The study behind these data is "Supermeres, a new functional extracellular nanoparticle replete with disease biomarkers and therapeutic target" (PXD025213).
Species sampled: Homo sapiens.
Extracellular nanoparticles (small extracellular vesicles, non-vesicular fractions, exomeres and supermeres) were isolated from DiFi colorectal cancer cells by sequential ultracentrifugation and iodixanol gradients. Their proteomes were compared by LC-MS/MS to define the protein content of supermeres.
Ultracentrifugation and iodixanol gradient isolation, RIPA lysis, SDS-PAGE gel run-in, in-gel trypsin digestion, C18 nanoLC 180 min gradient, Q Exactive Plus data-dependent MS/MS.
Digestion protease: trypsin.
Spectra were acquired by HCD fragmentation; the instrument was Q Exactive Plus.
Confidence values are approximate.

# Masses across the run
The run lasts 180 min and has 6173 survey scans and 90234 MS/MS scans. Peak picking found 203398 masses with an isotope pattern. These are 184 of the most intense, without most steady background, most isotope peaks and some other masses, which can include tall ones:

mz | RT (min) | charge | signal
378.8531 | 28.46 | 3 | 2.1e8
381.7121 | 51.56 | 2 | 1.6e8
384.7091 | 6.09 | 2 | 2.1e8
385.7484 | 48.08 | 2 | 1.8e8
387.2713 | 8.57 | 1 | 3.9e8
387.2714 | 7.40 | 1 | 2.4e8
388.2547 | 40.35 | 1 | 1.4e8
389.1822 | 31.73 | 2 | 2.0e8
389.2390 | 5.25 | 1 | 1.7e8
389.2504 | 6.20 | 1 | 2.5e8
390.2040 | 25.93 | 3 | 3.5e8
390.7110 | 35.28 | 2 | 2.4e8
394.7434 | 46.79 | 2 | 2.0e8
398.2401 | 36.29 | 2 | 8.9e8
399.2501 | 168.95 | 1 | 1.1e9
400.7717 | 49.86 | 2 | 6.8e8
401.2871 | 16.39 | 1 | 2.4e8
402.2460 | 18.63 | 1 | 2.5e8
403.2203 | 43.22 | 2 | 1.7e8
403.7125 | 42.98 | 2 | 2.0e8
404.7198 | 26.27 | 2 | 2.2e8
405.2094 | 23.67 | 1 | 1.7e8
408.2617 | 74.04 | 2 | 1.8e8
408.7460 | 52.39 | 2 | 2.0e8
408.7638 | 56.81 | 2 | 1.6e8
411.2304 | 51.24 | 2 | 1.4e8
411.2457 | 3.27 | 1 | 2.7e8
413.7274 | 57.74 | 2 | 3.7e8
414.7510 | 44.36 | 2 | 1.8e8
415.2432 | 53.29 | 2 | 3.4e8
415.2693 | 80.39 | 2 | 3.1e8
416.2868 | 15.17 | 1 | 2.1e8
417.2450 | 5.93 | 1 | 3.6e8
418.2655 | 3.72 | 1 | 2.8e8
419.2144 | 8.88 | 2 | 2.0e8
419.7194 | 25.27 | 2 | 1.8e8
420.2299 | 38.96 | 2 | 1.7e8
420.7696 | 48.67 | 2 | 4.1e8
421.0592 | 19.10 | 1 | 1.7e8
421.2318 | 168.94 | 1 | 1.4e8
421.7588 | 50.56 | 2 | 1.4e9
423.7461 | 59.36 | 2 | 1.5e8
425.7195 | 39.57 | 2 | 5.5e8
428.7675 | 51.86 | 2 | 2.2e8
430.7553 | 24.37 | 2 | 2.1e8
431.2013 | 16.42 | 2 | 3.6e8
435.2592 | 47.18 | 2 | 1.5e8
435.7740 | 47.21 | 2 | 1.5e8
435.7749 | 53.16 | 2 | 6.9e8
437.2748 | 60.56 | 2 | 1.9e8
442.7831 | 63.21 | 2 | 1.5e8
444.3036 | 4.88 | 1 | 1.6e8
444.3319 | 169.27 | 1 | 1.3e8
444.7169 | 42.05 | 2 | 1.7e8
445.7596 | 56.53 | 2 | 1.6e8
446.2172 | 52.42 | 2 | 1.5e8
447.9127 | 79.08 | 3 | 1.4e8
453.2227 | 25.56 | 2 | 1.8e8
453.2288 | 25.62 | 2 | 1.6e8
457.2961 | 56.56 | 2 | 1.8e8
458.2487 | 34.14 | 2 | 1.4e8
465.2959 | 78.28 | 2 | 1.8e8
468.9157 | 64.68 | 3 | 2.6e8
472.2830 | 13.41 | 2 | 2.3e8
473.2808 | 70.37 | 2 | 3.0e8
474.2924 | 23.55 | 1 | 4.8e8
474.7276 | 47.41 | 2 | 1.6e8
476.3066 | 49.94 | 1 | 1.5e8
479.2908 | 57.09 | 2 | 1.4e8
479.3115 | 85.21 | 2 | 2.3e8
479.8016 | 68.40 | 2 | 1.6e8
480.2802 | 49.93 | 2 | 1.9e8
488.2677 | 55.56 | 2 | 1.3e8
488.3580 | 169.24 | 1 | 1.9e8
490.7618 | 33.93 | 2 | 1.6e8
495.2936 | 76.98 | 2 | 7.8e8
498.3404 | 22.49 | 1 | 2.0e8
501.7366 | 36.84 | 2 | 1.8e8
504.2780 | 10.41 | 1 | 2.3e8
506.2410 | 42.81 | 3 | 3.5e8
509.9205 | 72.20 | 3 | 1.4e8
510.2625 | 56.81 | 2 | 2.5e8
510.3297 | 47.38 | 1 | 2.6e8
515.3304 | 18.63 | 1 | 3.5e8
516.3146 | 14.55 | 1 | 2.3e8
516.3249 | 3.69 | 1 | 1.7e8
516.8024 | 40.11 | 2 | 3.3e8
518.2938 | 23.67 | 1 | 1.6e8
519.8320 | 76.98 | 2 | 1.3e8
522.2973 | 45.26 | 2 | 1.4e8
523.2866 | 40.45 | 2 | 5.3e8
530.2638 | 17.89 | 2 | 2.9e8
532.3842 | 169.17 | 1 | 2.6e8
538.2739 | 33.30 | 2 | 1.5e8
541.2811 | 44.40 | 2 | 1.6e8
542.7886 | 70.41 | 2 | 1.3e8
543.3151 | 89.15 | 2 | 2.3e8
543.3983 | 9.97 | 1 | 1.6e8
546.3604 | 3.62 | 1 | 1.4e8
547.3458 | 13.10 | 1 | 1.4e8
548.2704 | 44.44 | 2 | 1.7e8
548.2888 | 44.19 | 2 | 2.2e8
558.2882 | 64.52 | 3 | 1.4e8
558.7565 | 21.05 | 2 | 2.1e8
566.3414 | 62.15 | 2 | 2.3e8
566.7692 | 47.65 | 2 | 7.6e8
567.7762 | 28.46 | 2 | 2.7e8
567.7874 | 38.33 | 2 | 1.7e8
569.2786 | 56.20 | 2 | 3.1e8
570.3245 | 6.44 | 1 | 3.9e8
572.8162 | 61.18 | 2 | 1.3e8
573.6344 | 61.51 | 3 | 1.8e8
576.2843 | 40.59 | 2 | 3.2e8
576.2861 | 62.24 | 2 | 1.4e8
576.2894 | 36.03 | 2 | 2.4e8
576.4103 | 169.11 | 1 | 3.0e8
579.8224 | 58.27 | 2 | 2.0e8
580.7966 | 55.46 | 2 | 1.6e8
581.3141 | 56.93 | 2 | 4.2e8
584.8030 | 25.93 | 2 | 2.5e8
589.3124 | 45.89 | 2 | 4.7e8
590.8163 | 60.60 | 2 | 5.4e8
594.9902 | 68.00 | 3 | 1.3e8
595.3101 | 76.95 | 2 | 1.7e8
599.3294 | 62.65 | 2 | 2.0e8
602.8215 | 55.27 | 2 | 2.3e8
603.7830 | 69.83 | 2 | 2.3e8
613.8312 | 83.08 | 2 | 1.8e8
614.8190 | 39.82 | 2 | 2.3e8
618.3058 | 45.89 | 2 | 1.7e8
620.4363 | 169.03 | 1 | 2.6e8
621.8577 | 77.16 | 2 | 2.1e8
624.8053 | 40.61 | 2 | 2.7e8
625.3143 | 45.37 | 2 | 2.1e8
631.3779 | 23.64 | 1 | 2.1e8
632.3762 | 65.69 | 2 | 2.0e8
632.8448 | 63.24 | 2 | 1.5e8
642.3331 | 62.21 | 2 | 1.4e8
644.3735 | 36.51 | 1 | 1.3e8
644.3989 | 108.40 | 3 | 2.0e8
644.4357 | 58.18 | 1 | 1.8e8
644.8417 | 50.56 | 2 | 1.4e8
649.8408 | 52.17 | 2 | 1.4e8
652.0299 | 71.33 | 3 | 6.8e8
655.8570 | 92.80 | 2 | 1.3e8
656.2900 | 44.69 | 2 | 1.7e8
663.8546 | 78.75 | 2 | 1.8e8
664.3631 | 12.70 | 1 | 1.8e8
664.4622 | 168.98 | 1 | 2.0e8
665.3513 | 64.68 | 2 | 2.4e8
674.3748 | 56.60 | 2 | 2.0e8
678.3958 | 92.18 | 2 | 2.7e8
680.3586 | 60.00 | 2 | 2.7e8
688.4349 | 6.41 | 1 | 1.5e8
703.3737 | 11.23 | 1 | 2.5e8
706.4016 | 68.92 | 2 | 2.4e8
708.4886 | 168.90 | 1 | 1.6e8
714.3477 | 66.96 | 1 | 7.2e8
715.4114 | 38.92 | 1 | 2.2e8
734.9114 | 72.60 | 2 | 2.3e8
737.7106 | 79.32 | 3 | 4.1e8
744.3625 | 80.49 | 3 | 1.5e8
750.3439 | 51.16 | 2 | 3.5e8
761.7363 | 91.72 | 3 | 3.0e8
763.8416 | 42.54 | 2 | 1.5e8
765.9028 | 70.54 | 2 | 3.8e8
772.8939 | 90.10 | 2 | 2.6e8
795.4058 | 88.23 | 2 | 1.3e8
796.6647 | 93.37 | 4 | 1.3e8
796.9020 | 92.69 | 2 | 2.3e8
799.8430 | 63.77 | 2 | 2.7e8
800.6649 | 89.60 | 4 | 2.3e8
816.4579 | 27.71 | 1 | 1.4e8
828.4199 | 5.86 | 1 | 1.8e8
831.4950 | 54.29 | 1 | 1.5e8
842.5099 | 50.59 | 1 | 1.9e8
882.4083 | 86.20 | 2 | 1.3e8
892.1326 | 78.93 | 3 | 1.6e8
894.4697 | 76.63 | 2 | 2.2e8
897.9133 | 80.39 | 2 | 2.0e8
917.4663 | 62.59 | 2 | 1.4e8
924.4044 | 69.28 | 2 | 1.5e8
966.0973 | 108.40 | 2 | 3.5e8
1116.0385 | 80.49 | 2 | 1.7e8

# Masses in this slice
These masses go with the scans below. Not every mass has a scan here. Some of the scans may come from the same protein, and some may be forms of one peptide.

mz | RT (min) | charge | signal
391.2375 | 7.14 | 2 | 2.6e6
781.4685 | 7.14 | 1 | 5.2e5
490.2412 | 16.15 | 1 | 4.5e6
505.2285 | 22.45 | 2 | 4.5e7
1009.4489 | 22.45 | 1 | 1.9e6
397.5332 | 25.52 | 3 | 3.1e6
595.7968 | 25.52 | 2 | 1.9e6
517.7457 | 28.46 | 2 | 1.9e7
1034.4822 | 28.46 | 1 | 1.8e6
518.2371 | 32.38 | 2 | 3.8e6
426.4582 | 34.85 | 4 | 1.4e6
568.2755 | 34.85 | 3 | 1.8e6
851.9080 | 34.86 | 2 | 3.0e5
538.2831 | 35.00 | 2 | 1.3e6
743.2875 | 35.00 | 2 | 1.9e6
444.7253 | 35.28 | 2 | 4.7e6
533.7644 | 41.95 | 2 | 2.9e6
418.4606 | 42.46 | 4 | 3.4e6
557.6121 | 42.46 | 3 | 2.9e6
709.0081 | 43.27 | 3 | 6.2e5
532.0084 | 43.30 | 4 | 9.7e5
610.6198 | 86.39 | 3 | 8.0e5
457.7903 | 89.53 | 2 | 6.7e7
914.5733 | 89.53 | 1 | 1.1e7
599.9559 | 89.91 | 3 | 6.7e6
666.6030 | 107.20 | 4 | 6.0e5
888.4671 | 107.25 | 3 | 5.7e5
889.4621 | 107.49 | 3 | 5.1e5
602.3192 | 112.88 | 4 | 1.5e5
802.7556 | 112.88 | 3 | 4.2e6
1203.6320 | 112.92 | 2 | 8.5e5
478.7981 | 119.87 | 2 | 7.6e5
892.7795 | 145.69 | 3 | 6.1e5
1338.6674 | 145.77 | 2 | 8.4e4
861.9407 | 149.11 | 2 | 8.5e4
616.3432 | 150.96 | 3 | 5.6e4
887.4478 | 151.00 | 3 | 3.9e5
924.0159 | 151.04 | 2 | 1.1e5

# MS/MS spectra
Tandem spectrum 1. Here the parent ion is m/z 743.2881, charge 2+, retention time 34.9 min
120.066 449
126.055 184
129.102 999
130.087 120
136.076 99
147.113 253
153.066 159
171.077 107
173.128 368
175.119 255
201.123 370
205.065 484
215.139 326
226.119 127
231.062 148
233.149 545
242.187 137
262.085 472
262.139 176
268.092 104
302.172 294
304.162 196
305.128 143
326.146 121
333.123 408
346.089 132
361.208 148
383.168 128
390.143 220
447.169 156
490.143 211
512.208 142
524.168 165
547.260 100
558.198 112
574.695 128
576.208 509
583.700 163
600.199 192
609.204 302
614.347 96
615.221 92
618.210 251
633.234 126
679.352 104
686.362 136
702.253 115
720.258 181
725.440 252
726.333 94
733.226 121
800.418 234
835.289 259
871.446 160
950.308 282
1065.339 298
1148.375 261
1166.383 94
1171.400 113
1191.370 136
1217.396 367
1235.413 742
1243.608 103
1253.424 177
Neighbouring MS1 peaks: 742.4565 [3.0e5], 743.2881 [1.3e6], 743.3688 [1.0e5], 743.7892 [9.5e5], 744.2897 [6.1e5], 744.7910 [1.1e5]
Suggested sequence: M(ox)GGAGGEGSDDDTSLT
Reliability: 99%
Assignments:
- y1, 120.066
- int(SL-28), 173.128
- int(SL), 201.123
- b2, 205.065
- y2-18, 215.139
- int(DD), 231.062
- y2, 233.149
- b3, 262.085
- y3-18, 302.172
- a4, 305.128
- b5-64, 326.146
- b4, 333.123
- int(DDD), 346.089
- b6-64, 383.168
- b5, 390.143
- b6, 447.169
- b7-64, 512.208
- b7-18, 558.198
- b7, 576.208
- b8-18, 615.221
- b8, 633.234
- b9-18, 702.253
- b9, 720.258
- b10, 835.289
- b11, 950.308
- b12, 1065.339
- b13-18, 1148.375
- b13, 1166.383
- b14-18, 1235.413
- b14, 1253.424

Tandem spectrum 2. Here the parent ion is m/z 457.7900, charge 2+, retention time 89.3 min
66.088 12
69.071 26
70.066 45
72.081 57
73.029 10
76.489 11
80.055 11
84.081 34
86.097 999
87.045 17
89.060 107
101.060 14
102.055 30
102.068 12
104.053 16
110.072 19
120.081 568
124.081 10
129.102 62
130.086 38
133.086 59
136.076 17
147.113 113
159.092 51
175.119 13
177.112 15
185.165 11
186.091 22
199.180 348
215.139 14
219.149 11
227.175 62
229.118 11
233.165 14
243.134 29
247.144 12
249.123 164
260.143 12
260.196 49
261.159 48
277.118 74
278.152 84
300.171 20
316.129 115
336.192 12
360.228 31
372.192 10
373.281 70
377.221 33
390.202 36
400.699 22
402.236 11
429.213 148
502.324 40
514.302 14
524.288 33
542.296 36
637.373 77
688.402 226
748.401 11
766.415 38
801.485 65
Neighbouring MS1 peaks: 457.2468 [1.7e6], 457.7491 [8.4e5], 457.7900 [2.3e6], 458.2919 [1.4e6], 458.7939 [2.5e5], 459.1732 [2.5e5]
Suggested sequence: IIWELIK
Reliability: 98%
Assignments:
- Imm-K-17, 84.081
- Imm-L/I, 86.097
- Imm-E, 102.055
- y1-18, 129.102
- y1-17, 130.086
- y1, 147.113
- Imm-W, 159.092
- a2, 199.180
- int(EL-28), 215.139
- b2, 227.175
- int(EL), 243.134
- y2, 260.196
- int(IW), 300.171
- int(WE), 316.129
- y5-17^2, 336.192
- y3, 373.281
- int(IWE), 429.213
- y4, 502.324
- a4, 514.302
- b4-18, 524.288
- b4, 542.296
- b5-18, 637.373
- y5, 688.402
- y6, 801.485

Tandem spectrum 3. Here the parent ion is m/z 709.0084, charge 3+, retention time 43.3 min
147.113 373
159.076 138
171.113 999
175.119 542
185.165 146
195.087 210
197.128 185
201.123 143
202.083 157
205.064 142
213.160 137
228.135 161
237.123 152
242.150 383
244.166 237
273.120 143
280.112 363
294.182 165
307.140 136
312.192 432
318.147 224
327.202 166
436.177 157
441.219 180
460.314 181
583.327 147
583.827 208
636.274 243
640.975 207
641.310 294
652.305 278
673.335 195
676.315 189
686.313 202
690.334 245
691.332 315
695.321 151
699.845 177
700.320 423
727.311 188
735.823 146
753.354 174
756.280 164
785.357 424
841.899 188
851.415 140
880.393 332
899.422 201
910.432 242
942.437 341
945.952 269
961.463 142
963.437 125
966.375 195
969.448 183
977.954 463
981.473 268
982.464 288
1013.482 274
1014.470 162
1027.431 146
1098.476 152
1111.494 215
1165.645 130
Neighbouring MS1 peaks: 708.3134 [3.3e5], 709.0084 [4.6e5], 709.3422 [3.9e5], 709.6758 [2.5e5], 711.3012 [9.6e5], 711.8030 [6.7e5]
Suggested sequence: VAASNIVQM(diox)KDDHDKM(ox)FK
Reliability: 85%
Alternatives: none of these (prob. 15%)
Assignments:
- y1, 147.113
- b2, 171.113
- b3, 242.150
- int(ASN), 273.120
- y2, 294.182
- int(NIV), 327.202
- y3, 441.219
- y16^3, 652.305
- y11-17^2, 727.311
- y11^2, 735.823
- y12-64^2, 753.354
- y12^2, 785.357
- y13^2, 841.899
- y15-64^2, 910.432
- y15^2, 942.437
- y16-64^2, 945.952
- y16-17^2, 969.448
- y16^2, 977.954
- y17-64^2, 981.473
- y17^2, 1013.482

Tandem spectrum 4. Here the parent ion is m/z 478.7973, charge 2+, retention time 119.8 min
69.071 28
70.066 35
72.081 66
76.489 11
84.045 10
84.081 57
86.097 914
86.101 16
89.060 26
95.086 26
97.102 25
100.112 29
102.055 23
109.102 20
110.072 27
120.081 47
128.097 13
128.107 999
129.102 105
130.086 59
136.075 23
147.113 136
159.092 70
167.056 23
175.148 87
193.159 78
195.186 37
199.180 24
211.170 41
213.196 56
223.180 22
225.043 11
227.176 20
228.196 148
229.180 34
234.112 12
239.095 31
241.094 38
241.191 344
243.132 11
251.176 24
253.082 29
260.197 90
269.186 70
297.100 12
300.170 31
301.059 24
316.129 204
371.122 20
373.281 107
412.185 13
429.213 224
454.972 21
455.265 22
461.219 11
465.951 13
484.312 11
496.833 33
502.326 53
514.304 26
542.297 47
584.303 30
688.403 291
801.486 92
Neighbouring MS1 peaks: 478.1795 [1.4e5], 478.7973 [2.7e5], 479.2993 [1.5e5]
Compared with scan 2, the neutral mass is about 42.01 Da heavier. Shared peaks include that scan's y1, y2, y3, y4, y5 and y6. Shifted by that mass: that scan's b2 to 269.186, b4 to 584.303.
Suggested sequence: (ac)-IIWELIK
Reliability: 90%
Assignments:
- Imm-E-18, 84.045
- Imm-K-17, 84.081
- Imm-L/I, 86.097
- Imm-E, 102.055
- a1, 128.107
- y1-18, 129.102
- y1-17, 130.086
- y1, 147.113
- Imm-W, 159.092
- int(LI-28), 199.180
- int(LI), 227.176
- a2, 241.191
- int(EL), 243.132
- b2-18, 251.176
- y2, 260.197
- b2, 269.186
- int(IW), 300.170
- int(WE), 316.129
- y3, 373.281
- int(IWE), 429.213
- b3, 455.265
- y4-18, 484.312
- y4, 502.326
- int(IWEL), 542.297
- b4, 584.303
- y5, 688.403
- y6, 801.486

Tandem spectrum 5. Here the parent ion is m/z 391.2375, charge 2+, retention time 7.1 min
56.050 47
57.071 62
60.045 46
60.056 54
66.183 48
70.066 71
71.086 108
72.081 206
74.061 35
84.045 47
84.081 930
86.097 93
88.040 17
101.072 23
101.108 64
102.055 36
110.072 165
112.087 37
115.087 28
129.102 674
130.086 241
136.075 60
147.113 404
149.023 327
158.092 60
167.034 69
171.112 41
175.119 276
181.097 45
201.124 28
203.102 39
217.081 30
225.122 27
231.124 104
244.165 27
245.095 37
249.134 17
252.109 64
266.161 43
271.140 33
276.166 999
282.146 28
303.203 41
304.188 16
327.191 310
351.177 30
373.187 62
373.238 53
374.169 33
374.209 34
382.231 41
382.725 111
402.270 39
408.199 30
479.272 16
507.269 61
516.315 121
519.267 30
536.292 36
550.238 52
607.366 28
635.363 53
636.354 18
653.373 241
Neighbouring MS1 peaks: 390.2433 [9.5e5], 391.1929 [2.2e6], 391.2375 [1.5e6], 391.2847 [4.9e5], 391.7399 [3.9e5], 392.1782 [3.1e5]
Suggested sequence: KHNVGVK
Reliability: 99%
Assignments:
- Imm-V, 72.081
- Imm-K-17, 84.081
- a1, 101.108
- Imm-H, 110.072
- y1-18, 129.102
- y1-17, 130.086
- y1, 147.113
- b2-17, 249.134
- b2, 266.161
- int(NVG), 271.140
- y3, 303.203
- y6^2, 327.191
- int(HNV), 351.177
- precursor-18^2, 382.231
- precursor-17^2, 382.725
- y4, 402.270
- int(HNVG), 408.199
- b4, 479.272
- y5, 516.315
- b5-17, 519.267
- b5, 536.292
- a6, 607.366
- b6, 635.363
- y6, 653.373

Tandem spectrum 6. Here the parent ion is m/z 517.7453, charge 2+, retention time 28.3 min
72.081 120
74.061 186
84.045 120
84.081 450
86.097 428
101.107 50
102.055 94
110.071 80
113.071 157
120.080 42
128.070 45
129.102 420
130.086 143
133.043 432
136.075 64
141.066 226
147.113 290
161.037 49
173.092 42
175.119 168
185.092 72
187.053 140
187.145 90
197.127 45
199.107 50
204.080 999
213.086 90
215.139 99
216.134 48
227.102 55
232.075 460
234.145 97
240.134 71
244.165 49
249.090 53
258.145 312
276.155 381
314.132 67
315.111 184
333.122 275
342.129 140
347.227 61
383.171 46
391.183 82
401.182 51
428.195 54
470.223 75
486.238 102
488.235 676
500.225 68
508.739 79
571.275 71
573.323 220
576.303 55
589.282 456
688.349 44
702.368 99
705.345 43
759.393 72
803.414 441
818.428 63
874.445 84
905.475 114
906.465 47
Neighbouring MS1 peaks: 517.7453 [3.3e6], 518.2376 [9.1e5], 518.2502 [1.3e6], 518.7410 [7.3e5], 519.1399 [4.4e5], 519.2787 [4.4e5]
Suggested sequence: C(cam)ATITPDEK
Reliability: 99%
Assignments:
- Imm-T, 74.061
- Imm-E-18, 84.045
- Imm-K-17, 84.081
- Imm-L/I, 86.097
- Imm-K, 101.107
- Imm-E, 102.055
- y1-18, 129.102
- y1-17, 130.086
- a1, 133.043
- y1, 147.113
- int(AT), 173.092
- int(PD-28), 185.092
- int(TI-28), 187.145
- int(TI-18), 197.127
- int(TP), 199.107
- a2, 204.080
- int(PD), 213.086
- int(TI), 215.139
- b2, 232.075
- y2-18, 258.145
- y2, 276.155
- int(TPD), 314.132
- b3-18, 315.111
- b3, 333.122
- int(PDE), 342.129
- y3, 391.183
- b4-18, 428.195
- y4-18, 470.223
- y4, 488.235
- precursor-18^2, 508.739
- y5-18, 571.275
- y5, 589.282
- y6, 702.368
- y7, 803.414
- y8, 874.445

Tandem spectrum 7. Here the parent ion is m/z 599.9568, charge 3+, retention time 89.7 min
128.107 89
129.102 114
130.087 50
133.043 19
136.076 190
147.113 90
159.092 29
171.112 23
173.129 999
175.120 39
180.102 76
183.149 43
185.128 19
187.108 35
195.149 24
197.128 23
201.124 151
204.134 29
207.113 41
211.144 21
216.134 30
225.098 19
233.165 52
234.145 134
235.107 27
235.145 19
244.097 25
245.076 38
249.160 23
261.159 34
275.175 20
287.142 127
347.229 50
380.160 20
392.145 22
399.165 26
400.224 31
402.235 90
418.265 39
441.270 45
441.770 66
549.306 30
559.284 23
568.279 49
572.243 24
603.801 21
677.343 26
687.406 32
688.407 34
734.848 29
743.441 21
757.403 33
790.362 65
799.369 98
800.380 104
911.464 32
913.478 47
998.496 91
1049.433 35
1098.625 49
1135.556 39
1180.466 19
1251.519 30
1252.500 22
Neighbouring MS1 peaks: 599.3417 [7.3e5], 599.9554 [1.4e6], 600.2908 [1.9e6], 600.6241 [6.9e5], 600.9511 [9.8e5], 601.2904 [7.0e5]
Suggested sequence: SIEDFAHSSFQMALSK
Reliability: 99%
Assignments:
- y1-18, 129.102
- y1-17, 130.087
- y1, 147.113
- a2, 173.129
- int(AL), 185.128
- b2, 201.124
- int(SF-28), 207.113
- y2-18, 216.134
- int(HS), 225.098
- y2, 234.145
- int(SF), 235.107
- int(ED), 245.076
- y3, 347.229
- int(EDF), 392.145
- y4, 418.265
- y5, 549.306
- y10^2, 568.279
- y11^2, 603.801
- y13^2, 734.848
- y14-18^2, 790.362
- y14^2, 799.369
- y8, 911.464
- y9, 998.496
- y10, 1135.556

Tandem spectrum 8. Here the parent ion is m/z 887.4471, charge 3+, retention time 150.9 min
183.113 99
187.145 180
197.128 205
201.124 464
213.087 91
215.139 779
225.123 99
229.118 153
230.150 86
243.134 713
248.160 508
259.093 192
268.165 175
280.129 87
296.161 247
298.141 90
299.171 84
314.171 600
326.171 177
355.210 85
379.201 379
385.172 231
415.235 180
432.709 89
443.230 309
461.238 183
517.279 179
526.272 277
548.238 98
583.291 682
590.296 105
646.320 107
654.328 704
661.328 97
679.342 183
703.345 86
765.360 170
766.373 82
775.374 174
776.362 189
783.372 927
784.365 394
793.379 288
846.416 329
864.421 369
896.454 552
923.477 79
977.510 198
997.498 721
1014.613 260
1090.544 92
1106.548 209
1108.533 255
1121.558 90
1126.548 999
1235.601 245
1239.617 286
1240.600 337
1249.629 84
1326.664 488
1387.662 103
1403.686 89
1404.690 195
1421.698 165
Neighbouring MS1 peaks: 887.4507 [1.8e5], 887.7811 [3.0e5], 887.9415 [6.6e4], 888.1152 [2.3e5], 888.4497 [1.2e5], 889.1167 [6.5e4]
Suggested sequence: ELAFFANALEEVSIETIEAGFMTK
Reliability: 99%
Assignments:
- int(SI-18), 183.113
- int(SI), 201.124
- a2, 215.139
- b2-18, 225.123
- int(EV), 229.118
- y2-18, 230.150
- b2, 243.134
- y2, 248.160
- int(EE), 259.093
- b3-18, 296.161
- int(NAL), 299.171
- b3, 314.171
- y3, 379.201
- b4-18, 443.230
- b4, 461.238
- y4, 526.272
- y5, 583.291
- b5-18, 590.296
- y6, 654.328
- b6-18, 661.328
- b6, 679.342
- y7-18, 765.360
- b7-18, 775.374
- b7-17, 776.362
- y7, 783.372
- b7, 793.379
- b8-18, 846.416
- b8, 864.421
- y8, 896.454
- b9, 977.510
- y9, 997.498
- b10, 1106.548
- y10-18, 1108.533
- y10, 1126.548
- b11, 1235.601
- y11, 1239.617
- y12, 1326.664
- b13-18, 1403.686
- b13-17, 1404.690
- b13, 1421.698

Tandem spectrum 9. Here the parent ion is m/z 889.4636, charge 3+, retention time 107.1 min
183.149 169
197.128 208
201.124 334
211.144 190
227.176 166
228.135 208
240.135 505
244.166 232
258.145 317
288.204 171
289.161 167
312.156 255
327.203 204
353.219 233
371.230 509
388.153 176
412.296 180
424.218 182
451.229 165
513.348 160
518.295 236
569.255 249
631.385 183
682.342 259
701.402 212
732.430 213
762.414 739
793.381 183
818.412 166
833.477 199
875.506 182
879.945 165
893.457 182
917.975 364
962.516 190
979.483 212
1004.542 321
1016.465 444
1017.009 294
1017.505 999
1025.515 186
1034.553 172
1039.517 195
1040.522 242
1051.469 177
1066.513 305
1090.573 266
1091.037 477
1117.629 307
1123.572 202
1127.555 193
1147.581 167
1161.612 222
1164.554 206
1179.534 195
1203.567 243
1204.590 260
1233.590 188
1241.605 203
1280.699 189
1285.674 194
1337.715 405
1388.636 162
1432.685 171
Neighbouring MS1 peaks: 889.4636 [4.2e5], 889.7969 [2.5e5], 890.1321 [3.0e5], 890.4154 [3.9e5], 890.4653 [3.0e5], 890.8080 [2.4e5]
Suggested sequence: EKLIFPYVELDLHSYDLGIENR via the M+3 peak
Reliability: 90%
Assignments:
- b2-18, 240.135
- b2, 258.145
- y2, 289.161
- b3-18, 353.219
- b3, 371.230
- b5, 631.385
- y6, 701.402
- y8, 979.483
- y17^2, 1017.009
- y17^2 isotope, 1017.505
- y9, 1066.513
- b19^2, 1123.572
- y10, 1203.567

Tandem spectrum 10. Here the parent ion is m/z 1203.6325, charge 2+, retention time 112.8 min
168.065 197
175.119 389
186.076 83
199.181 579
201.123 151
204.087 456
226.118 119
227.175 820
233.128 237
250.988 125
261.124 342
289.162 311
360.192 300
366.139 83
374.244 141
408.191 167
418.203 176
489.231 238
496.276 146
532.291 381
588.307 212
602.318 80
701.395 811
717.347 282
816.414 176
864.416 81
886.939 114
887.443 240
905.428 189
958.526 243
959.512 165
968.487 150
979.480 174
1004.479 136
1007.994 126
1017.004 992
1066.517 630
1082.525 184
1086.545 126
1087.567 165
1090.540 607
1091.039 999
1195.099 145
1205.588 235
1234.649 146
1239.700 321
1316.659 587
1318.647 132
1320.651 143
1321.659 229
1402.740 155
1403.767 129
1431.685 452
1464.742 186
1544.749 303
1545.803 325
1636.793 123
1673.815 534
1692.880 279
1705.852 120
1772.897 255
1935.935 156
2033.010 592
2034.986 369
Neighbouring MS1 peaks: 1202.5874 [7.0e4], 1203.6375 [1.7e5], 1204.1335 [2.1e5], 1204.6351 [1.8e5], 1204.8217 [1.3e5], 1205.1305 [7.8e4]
Suggested sequence: LIFPYVELDLHSYDLGIENR
Reliability: 99%
Assignments:
- y1, 175.119
- a2, 199.181
- b2, 227.175
- int(PY-28), 233.128
- int(PY), 261.124
- y2, 289.162
- int(PYV), 360.192
- b3, 374.244
- int(FPY), 408.191
- y3, 418.203
- int(PYVE), 489.231
- y5, 588.307
- int(PYVEL), 602.318
- y6, 701.395
- int(PYVELD), 717.347
- y7, 816.414
- y15^2, 886.939
- y15^2 isotope, 887.443
- y16^2, 968.487
- y8, 979.480
- y17-18^2, 1007.994
- y17^2, 1017.004
- y9, 1066.517
- y18^2, 1090.540
- y18^2 isotope, 1091.039
- precursor-17^2, 1195.099
- y11, 1316.659
- y12, 1431.685
- y13, 1544.749
- y14, 1673.815
- b14, 1705.852
- y15, 1772.897
- y16, 1935.935
- y17, 2033.010

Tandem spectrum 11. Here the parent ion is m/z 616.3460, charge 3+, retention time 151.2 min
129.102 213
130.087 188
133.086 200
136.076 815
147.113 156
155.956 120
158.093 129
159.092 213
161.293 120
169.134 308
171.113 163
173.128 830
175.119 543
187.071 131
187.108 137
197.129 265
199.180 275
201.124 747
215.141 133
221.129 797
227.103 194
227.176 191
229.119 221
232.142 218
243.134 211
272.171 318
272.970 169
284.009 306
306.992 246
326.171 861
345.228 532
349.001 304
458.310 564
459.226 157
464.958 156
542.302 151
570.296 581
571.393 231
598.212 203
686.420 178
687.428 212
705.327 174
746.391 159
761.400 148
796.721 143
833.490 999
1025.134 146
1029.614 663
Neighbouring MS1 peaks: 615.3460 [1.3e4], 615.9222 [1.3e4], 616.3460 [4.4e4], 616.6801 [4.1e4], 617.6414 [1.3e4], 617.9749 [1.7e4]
Suggested sequence: TFPEVMIPVFDILLGR
Reliability: 99%
Assignments:
- y1-17, 158.093
- y1, 175.119
- a2, 221.129
- y2, 232.142
- int(PEV), 326.171
- y3, 345.228
- y4, 458.310
- int(PVFD), 459.226
- int(PEVMI), 570.296
- y5, 571.393
- y6, 686.420
- b6, 705.327
- y7, 833.490
- y9, 1029.614

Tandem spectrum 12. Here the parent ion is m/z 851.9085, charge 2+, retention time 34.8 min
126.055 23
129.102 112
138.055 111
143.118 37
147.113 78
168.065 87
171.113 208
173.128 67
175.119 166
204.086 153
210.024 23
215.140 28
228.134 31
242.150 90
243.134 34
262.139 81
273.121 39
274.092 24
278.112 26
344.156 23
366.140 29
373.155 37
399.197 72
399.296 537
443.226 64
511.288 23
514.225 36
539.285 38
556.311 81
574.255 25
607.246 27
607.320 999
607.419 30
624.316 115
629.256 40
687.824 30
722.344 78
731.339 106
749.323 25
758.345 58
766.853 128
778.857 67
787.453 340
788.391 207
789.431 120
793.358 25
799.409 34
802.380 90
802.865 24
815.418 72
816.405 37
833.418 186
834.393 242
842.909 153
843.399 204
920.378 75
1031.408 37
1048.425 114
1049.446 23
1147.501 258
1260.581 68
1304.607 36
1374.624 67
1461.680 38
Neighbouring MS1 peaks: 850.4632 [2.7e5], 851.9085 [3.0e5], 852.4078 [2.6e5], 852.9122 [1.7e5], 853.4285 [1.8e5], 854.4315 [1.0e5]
Against scan 3, this peptide measures about 422.20 Da lighter. Shared peaks include that scan's b2, b3 and y1. Moved by the same mass, divided by the ion's charge: that scan's y12^2 to 574.255 (y9^2 here), y15^2 to 731.339 (y12^2 here), y16^2 to 766.853 (y13^2 here), y17^2 to 802.380 (y14^2 here).
Suggested sequence: VAASNIVQM(diox)KDDHDK
Reliability: 90%
Assignments:
- y1-18, 129.102
- a2, 143.118
- y1, 147.113
- b2, 171.113
- b3, 242.150
- y2, 262.139
- int(ASN), 273.121
- int(AASN), 344.156
- y3, 399.197
- b5, 443.226
- y4, 514.225
- b6-17, 539.285
- b6, 556.311
- y9^2, 574.255
- y5, 629.256
- y11^2, 687.824
- y12-18^2, 722.344
- y12^2, 731.339
- y13-17^2, 758.345
- y13^2, 766.853
- b14^2, 778.857
- y14-18^2, 793.358
- y14^2, 802.380
- precursor-18^2, 842.909
- precursor-17^2, 843.399
- y7, 920.378
- y8-17, 1031.408
- y8, 1048.425
- y9, 1147.501
- y10, 1260.581
- b12, 1304.607
- y11, 1374.624
- y12, 1461.680

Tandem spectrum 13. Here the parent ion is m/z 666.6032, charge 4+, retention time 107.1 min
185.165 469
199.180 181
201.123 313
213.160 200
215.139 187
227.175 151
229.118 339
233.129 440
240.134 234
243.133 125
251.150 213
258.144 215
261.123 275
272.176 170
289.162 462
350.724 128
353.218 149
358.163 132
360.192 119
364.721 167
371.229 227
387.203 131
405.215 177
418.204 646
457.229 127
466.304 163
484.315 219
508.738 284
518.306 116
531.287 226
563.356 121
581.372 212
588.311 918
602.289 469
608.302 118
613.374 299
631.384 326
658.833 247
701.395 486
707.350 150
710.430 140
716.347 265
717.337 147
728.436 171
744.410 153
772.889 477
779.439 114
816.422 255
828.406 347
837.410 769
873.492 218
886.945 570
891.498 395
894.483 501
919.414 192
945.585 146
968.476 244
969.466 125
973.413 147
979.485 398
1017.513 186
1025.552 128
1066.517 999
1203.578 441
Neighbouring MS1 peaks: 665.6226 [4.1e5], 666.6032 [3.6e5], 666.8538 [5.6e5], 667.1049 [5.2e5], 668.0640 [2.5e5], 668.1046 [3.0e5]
Against scan 10, this peptide measures about 257.13 Da heavier. Recurring here: scan 10's y3, y5, y6, y7, y8, y9, y15^2 and y16^2. Moved by the same mass: that scan's b2 to 484.315 (b4 here), b3 to 631.384 (b5 here).
Suggested sequence: EKLIFPYVELDLHSYDLGIENR
Reliability: 99%
Assignments:
- int(LI-28), 199.180
- int(VE-28), 201.123
- int(EL-28), 215.139
- int(LI), 227.175
- int(VE), 229.118
- int(PY-28), 233.129
- b2-18, 240.134
- int(EL), 243.133
- int(LH), 251.150
- b2, 258.144
- int(PY), 261.123
- y2, 289.162
- b3-18, 353.218
- int(ELD), 358.163
- int(PYV), 360.192
- b6^2, 364.721
- b3, 371.229
- y3, 418.204
- int(VELD), 457.229
- b4-18, 466.304
- b4, 484.315
- y4, 531.287
- y5, 588.311
- y10^2, 602.289
- b5-18, 613.374
- b5, 631.384
- y11^2, 658.833
- y6, 701.395
- b6-18, 710.430
- y12^2, 716.347
- b6, 728.436
- y13^2, 772.889
- y7, 816.422
- y14-18^2, 828.406
- y14^2, 837.410
- b7-18, 873.492
- y15^2, 886.945
- b7, 891.498
- y16^2, 968.476
- y8, 979.485
- y9, 1066.517
- y10, 1203.578

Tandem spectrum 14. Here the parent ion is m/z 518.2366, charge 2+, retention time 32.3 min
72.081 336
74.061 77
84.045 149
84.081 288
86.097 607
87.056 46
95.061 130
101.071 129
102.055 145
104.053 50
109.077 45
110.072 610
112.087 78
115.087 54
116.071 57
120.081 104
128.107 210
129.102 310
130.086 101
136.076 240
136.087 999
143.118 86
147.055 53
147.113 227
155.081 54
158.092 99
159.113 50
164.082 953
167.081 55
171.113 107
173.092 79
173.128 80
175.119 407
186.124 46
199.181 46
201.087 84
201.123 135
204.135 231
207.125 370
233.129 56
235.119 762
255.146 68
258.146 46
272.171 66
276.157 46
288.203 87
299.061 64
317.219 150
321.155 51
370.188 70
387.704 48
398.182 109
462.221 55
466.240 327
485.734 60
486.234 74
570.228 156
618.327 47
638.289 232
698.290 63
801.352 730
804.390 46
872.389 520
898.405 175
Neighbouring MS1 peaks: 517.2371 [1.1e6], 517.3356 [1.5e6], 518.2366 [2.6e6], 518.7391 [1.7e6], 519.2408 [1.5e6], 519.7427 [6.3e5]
Suggested sequence: (+26)-HAYGDQYR
Reliability: 85%
Alternatives: none of these (prob. 15%)
Assignments:
- Imm-Q-17, 84.045
- Imm-Q, 101.071
- Imm-H, 110.072
- Imm-R-17, 112.087
- Imm-Y, 136.076
- a1, 136.087
- y1-17, 158.092
- b1, 164.082
- y1, 175.119
- a2, 207.125
- b2, 235.119
- y2-17, 321.155
- a3, 370.188
- b3, 398.182
- y3, 466.240
- b5, 570.228
- y5, 638.289
- b6, 698.290
- y6, 801.352
- y7, 872.389

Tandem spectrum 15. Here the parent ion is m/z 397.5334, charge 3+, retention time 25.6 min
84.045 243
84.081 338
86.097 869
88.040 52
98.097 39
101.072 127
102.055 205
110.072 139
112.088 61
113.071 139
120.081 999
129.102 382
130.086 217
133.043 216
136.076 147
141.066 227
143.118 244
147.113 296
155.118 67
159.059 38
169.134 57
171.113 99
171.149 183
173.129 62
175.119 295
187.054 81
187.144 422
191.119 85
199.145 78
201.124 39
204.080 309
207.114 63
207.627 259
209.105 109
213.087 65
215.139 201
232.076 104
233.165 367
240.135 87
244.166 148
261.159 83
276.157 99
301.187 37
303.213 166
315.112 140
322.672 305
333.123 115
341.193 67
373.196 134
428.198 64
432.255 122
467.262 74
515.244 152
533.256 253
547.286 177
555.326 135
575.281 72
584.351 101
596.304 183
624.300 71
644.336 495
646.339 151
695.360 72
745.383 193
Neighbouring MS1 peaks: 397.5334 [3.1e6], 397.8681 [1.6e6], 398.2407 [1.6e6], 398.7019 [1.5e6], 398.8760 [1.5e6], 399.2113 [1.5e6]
Relative to scan 6, this peptide measures about 156.10 Da heavier. Shared peaks include that scan's b2 and b3. Moved by the same mass: that scan's y1 to 303.213 (y2 here), y2 to 432.255 (y3 here), y3 to 547.286 (y4 here), y4 to 644.336 (y5 here), y5 to 745.383 (y6 here).
Suggested sequence: C(cam)ATITPDEKR
Reliability: 99%
Assignments:
- Imm-E-18, 84.045
- Imm-K-17, 84.081
- Imm-L/I, 86.097
- Imm-D, 88.040
- Imm-E, 102.055
- Imm-R-17, 112.088
- a1, 133.043
- y1, 175.119
- a2, 204.080
- y3-18^2, 207.627
- b2, 232.076
- y2, 303.213
- b3-18, 315.112
- y5^2, 322.672
- b3, 333.123
- y6^2, 373.196
- b4-18, 428.198
- y3, 432.255
- y4, 547.286
- y5, 644.336
- y6, 745.383

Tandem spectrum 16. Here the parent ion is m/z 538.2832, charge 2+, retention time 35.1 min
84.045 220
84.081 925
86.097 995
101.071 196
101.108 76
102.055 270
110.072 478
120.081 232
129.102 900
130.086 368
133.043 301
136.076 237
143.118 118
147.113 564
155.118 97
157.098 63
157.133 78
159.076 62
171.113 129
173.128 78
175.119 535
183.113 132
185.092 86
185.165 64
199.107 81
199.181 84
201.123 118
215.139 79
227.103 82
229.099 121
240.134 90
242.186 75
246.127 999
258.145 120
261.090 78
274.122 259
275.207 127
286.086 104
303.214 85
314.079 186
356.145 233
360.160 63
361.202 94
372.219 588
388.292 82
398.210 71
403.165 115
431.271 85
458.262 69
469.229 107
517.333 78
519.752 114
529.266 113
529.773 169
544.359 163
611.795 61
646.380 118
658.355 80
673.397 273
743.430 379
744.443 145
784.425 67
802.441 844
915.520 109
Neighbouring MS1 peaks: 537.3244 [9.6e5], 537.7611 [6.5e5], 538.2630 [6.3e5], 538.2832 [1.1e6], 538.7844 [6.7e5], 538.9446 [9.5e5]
Suggested sequence: C(cam)LEELQKR
Reliability: 99%
Assignments:
- Imm-E-18, 84.045
- Imm-K-17, 84.081
- Imm-L/I, 86.097
- Imm-Q, 101.071
- Imm-K, 101.108
- Imm-E, 102.055
- a1, 133.043
- y1, 175.119
- a2, 246.127
- b2, 274.122
- y2, 303.214
- b3, 403.165
- y3, 431.271
- y7^2, 458.262
- precursor-17^2, 529.773
- y4, 544.359
- y5, 673.397
- y6-18, 784.425
- y6, 802.441
- y7, 915.520

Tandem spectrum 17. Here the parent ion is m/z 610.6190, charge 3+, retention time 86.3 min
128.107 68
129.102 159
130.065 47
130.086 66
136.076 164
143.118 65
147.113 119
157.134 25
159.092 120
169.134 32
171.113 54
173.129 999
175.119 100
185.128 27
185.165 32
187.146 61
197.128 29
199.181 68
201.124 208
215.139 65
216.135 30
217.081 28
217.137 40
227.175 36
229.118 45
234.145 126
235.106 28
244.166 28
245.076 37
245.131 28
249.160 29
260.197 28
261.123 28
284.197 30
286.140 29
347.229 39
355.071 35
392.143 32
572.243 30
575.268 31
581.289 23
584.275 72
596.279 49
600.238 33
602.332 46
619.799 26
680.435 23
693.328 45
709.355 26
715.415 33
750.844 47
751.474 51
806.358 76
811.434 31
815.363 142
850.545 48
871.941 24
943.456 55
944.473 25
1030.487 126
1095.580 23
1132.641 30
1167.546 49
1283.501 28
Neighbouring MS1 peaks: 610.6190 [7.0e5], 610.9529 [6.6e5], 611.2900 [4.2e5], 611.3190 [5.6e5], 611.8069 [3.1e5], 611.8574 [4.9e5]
Relative to scan 7, this peptide measures about 31.99 Da heavier. Shared peaks include scan 7's b2, y1, y2 and y3. Moved by the same mass, divided by the ion's charge: that scan's y8 to 943.456, y9 to 1030.487, y10 to 1167.546, y10^2 to 584.275, y11^2 to 619.799.
Suggested sequence: SIEDFAHSSFQM(diox)ALSK
Reliability: 90%
Assignments:
- y1-18, 129.102
- y1-17, 130.086
- y1, 147.113
- int(AL-28), 157.134
- a2, 173.129
- int(AL), 185.128
- b2, 201.124
- y2-18, 216.135
- int(ED-28), 217.081
- y2, 234.145
- int(SF), 235.106
- int(ED), 245.076
- y3, 347.229
- int(EDF), 392.143
- y10-18^2, 575.268
- y10^2, 584.275
- y11^2, 619.799
- y12^2, 693.328
- y6, 709.355
- y13^2, 750.844
- y14-18^2, 806.358
- y14^2, 815.363
- y8, 943.456
- y9, 1030.487
- y10, 1167.546

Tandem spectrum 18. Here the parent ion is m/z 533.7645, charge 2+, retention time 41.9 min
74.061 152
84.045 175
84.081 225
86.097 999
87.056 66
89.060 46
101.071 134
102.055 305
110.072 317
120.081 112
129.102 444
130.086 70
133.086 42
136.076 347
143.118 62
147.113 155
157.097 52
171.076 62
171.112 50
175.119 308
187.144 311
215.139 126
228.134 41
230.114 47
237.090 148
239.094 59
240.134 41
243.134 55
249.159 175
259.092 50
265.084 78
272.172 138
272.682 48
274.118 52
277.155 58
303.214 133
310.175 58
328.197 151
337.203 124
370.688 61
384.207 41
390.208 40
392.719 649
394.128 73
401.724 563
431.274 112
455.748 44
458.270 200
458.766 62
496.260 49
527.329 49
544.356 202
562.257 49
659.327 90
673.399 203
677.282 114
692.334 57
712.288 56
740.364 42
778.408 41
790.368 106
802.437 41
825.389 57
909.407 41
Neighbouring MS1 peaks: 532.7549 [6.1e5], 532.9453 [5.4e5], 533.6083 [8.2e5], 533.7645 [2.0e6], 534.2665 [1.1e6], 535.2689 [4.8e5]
Relative to scan 16, the neutral mass is about 9.04 Da lighter. The peaks in common include that scan's y1, y2, y3, y4, y5, y6 and y7^2. Moved by the same mass: scan 16's b2 to 265.084, b3 to 394.128.
Suggested sequence: C(triox)LEELQKR
Reliability: 90%
Assignments:
- Imm-E-18, 84.045
- Imm-K-17, 84.081
- Imm-L/I, 86.097
- Imm-Q, 101.071
- Imm-E, 102.055
- y1, 175.119
- int(LE-28), 215.139
- a2, 237.090
- int(LE), 243.134
- int(EE), 259.092
- b2, 265.084
- y4^2, 272.682
- y2, 303.214
- y5-18^2, 328.197
- y5^2, 337.203
- y6-18^2, 392.719
- b3, 394.128
- y6^2, 401.724
- y3, 431.274
- y7^2, 458.270
- y4-17, 527.329
- y4, 544.356
- y5, 673.399
- y6, 802.437

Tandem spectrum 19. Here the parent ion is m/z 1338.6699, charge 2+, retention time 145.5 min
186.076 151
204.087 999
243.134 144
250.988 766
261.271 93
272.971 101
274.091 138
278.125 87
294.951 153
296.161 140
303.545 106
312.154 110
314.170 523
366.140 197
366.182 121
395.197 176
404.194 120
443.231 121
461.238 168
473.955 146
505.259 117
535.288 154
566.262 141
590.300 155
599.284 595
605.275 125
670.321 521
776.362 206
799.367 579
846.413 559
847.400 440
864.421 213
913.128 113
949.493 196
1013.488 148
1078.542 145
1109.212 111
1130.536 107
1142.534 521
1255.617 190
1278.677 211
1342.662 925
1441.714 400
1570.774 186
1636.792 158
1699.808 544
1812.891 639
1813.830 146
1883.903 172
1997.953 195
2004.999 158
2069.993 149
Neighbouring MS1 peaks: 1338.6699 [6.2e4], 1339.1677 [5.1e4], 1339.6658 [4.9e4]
Compared with scan 8, the neutral mass is about 16.01 Da heavier. The peaks in common include that scan's b2, b3, b4 and b8. Moved by the same mass: that scan's y3 to 395.197, y5 to 599.284, y6 to 670.321, y7 to 799.367, y9 to 1013.488.
Suggested sequence: ELAFFANALEEVSIETIEAGFM(ox)TK
Reliability: 99%
Assignments:
- b2, 243.134
- b3-18, 296.161
- b3, 314.170
- int(AFF), 366.182
- y3, 395.197
- int(FANA), 404.194
- b4-18, 443.231
- b4, 461.238
- y5-64, 535.288
- b5-18, 590.300
- y5, 599.284
- y6, 670.321
- b7-17, 776.362
- y7, 799.367
- b8-18, 846.413
- b8-17, 847.400
- b8, 864.421
- y9-64, 949.493
- y9, 1013.488
- y10-64, 1078.542
- y10, 1142.534
- y11, 1255.617
- y12, 1342.662
- y13, 1441.714
- y14, 1570.774
- y15, 1699.808
- y16, 1812.891
- y17, 1883.903
- y18, 1997.953
- y19-64, 2004.999

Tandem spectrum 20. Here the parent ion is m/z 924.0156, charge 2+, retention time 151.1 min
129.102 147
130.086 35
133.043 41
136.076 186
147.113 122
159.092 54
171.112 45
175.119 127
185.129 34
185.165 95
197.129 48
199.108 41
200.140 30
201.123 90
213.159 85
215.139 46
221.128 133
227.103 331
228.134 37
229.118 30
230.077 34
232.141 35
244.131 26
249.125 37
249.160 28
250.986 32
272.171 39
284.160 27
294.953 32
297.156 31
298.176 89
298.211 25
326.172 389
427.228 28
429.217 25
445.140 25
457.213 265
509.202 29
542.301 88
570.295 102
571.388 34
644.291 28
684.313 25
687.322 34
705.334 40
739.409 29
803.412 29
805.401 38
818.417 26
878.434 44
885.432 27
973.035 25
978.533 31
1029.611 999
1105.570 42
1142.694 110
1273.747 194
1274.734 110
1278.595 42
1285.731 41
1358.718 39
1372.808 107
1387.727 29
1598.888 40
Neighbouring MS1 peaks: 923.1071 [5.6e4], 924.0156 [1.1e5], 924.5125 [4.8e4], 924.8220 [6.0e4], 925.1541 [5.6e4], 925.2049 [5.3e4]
Same neutral mass as scan 11, at another charge and at about the same time. Recurring here: scan 11's b6, y1, y2, y5 and y9.
Suggested sequence: TFPEVMIPVFDILLGR
Reliability: 99%
Assignments:
- int(LG), 171.112
- y1, 175.119
- int(PV), 197.129
- int(PE-28), 199.108
- int(EV-28), 201.123
- a2, 221.128
- int(PE), 227.103
- int(EV), 229.118
- y2, 232.141
- b2, 249.125
- int(PEV), 326.172
- b4-18, 457.213
- int(PEVMI), 570.295
- y5, 571.388
- b6-18, 687.322
- b6, 705.334
- b7, 818.417
- y9, 1029.611
- y10, 1142.694
- y11, 1273.747
- y12, 1372.808
- y14, 1598.888

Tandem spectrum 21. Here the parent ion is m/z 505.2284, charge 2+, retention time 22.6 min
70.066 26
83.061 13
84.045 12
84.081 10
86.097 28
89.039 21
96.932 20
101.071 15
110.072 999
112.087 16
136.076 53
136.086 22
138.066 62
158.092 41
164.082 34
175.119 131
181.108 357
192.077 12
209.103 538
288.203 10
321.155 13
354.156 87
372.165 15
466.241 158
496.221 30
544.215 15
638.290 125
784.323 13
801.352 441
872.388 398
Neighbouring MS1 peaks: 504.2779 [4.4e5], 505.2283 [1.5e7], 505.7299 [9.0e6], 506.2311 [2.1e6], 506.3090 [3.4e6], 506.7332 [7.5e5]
Relative to scan 14, this peptide measures about 26.02 Da lighter. The peaks in common include that scan's y1, y3, y5, y6 and y7. Moved by the same mass: scan 14's b2 to 209.103, b3 to 372.165, b5 to 544.215.
Suggested sequence: HAYGDQYR
Reliability: 99%
Assignments:
- Imm-Q-17, 84.045
- Imm-Q, 101.071
- Imm-H, 110.072
- Imm-R-17, 112.087
- Imm-Y, 136.076
- y1-17, 158.092
- y1, 175.119
- a2, 181.108
- b2, 209.103
- y2-17, 321.155
- b3-18, 354.156
- b3, 372.165
- y3, 466.241
- precursor-18^2, 496.221
- b5, 544.215
- y5, 638.290
- y6-17, 784.323
- y6, 801.352
- y7, 872.388

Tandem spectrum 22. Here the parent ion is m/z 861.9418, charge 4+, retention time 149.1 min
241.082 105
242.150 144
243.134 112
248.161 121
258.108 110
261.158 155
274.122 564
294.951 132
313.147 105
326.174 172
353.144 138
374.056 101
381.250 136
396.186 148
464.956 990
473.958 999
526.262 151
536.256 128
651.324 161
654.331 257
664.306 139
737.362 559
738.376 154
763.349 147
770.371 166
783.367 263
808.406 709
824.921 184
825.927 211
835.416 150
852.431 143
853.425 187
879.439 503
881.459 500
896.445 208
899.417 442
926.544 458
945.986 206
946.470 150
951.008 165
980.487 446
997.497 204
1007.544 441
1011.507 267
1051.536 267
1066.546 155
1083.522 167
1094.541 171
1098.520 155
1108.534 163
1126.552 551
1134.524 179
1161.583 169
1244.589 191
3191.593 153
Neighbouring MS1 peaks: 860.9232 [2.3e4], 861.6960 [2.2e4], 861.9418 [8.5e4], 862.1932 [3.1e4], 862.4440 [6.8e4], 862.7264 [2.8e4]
Suggested sequence: AKLDNNKELAFFAN(deam)ALEEVSIETIEAGFMTK
Reliability: 30%
Alternatives: AKLDN(deam)NKELAFFANALEEVSIETIEAGFMTK (prob. 30%); AKLDNN(deam)KELAFFANALEEVSIETIEAGFMTK (prob. 25%); none of these (prob. 15%)
Positional isomers that this scan does not fully resolve.
Assignments, assuming the first:
- y2, 248.161
- int(AN(deam)A), 258.108
- y4, 526.262
- y6, 654.331
- y7, 783.367
- b15^2, 824.921
- y8-17, 879.439
- b16^2, 881.459
- y8, 896.445
- b17^2, 945.986
- y9-17, 980.487
- y9, 997.497
- b19-17^2, 1051.536
- b29^3, 1066.546
- b20-18^2, 1094.541
- y10-18, 1108.534
- y10, 1126.552

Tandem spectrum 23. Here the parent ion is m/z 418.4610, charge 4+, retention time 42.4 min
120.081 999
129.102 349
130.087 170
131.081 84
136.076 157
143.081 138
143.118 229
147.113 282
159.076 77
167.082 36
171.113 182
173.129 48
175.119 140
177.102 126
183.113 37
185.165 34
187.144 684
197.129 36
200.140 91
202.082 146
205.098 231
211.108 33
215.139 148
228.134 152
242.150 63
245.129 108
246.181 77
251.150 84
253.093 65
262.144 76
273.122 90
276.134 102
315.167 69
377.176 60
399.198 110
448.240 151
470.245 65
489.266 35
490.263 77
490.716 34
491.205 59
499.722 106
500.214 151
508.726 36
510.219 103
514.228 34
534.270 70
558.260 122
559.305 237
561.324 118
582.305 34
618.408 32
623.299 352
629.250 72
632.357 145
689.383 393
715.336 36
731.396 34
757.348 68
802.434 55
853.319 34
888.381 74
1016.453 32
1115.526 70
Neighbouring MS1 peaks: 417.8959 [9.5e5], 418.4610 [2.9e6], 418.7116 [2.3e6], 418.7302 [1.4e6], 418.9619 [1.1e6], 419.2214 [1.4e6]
Against scan 12, the neutral mass is about 31.99 Da lighter. Shared peaks include that scan's b2, b3, y1, y2, y3, y4 and y5. Shifted by that mass, divided by the ion's charge: that scan's y7 to 888.381, y8 to 1016.453, y9 to 1115.526, y9^2 to 558.260, y12^2 to 715.336.
Suggested sequence: VAASNIVQMKDDHDK
Reliability: 99%
Assignments:
- y1-18, 129.102
- y1-17, 130.087
- a2, 143.118
- y1, 147.113
- b2, 171.113
- b3, 242.150
- y2, 262.144
- int(ASN), 273.122
- int(SNI), 315.167
- y3, 399.198
- y8-18^2, 499.722
- y8-17^2, 500.214
- y8^2, 508.726
- y4, 514.228
- y9^2, 558.260
- y5, 629.250
- y12^2, 715.336
- y6, 757.348
- y7, 888.381
- y8, 1016.453
- y9, 1115.526

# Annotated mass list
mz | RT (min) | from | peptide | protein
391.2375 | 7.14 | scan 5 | KHNVGVK | IDH1
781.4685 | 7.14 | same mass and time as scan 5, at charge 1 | KHNVGVK | IDH1
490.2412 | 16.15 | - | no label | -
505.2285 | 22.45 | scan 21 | HAYGDQYR | IDH1
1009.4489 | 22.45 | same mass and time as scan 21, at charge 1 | HAYGDQYR | IDH1
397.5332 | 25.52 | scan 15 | C(cam)ATITPDEKR | IDH1
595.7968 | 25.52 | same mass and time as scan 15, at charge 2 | C(cam)ATITPDEKR | IDH1
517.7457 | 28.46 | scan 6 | C(cam)ATITPDEK | IDH1
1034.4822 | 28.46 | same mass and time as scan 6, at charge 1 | C(cam)ATITPDEK | IDH1
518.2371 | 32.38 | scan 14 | (+26)-HAYGDQYR | IDH1
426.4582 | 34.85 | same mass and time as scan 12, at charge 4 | VAASNIVQM(diox)KDDHDK | PSMB2
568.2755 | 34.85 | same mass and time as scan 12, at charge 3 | VAASNIVQM(diox)KDDHDK | PSMB2
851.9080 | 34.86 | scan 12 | VAASNIVQM(diox)KDDHDK | PSMB2
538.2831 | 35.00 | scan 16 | C(cam)LEELQKR | PSMB2
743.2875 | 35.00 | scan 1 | M(ox)GGAGGEGSDDDTSLT | STARD10
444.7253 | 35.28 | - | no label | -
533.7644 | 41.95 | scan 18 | C(triox)LEELQKR | PSMB2
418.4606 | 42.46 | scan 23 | VAASNIVQMKDDHDK | PSMB2
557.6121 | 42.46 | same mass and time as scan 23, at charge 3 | VAASNIVQMKDDHDK | PSMB2
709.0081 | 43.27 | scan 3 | VAASNIVQM(diox)KDDHDKM(ox)FK | PSMB2
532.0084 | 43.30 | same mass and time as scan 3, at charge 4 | VAASNIVQM(diox)KDDHDKM(ox)FK | PSMB2
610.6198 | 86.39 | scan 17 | SIEDFAHSSFQM(diox)ALSK | IDH1
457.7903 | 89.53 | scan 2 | IIWELIK | IDH1
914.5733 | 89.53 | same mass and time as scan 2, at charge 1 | IIWELIK | IDH1
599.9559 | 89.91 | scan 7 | SIEDFAHSSFQMALSK | IDH1
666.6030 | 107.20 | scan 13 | EKLIFPYVELDLHSYDLGIENR | IDH1
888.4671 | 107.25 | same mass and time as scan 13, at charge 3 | EKLIFPYVELDLHSYDLGIENR | IDH1
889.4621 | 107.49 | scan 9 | EKLIFPYVELDLHSYDLGIENR via the M+3 peak | IDH1
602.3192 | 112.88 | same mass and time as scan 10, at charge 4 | LIFPYVELDLHSYDLGIENR | IDH1
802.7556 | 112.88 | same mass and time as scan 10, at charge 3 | LIFPYVELDLHSYDLGIENR | IDH1
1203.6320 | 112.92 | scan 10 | LIFPYVELDLHSYDLGIENR | IDH1
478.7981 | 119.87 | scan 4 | (ac)-IIWELIK | IDH1
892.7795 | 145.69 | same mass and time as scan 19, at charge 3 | ELAFFANALEEVSIETIEAGFM(ox)TK | IDH1
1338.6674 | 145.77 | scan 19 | ELAFFANALEEVSIETIEAGFM(ox)TK | IDH1
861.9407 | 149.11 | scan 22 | AKLDNNKELAFFAN(deam)ALEEVSIETIEAGFMTK (site uncertain) | IDH1
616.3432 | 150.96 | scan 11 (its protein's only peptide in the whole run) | TFPEVMIPVFDILLGR | UBE4A (rests on one peptide)
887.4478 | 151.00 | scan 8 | ELAFFANALEEVSIETIEAGFMTK | IDH1
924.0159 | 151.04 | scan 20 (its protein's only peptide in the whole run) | TFPEVMIPVFDILLGR | UBE4A (rests on one peptide)

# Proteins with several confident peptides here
- Scans 2, 4, 5, 6, 7, 8, 9, 10, 13, 14, 15, 17, 19, 21 and 22: 10 peptides of Isocitrate dehydrogenase [NADP] cytoplasmic (IDH1, O75874). These scans cover residues 21-49, 66-82, 133-140, 188-203 and 344-374 of its 414 residues.
- Scans 3, 12, 16, 18 and 23: 3 peptides of Proteasome subunit beta type-2 (PSMB2, P49721). These scans cover residues 20-37 and 163-170 of its 201 residues.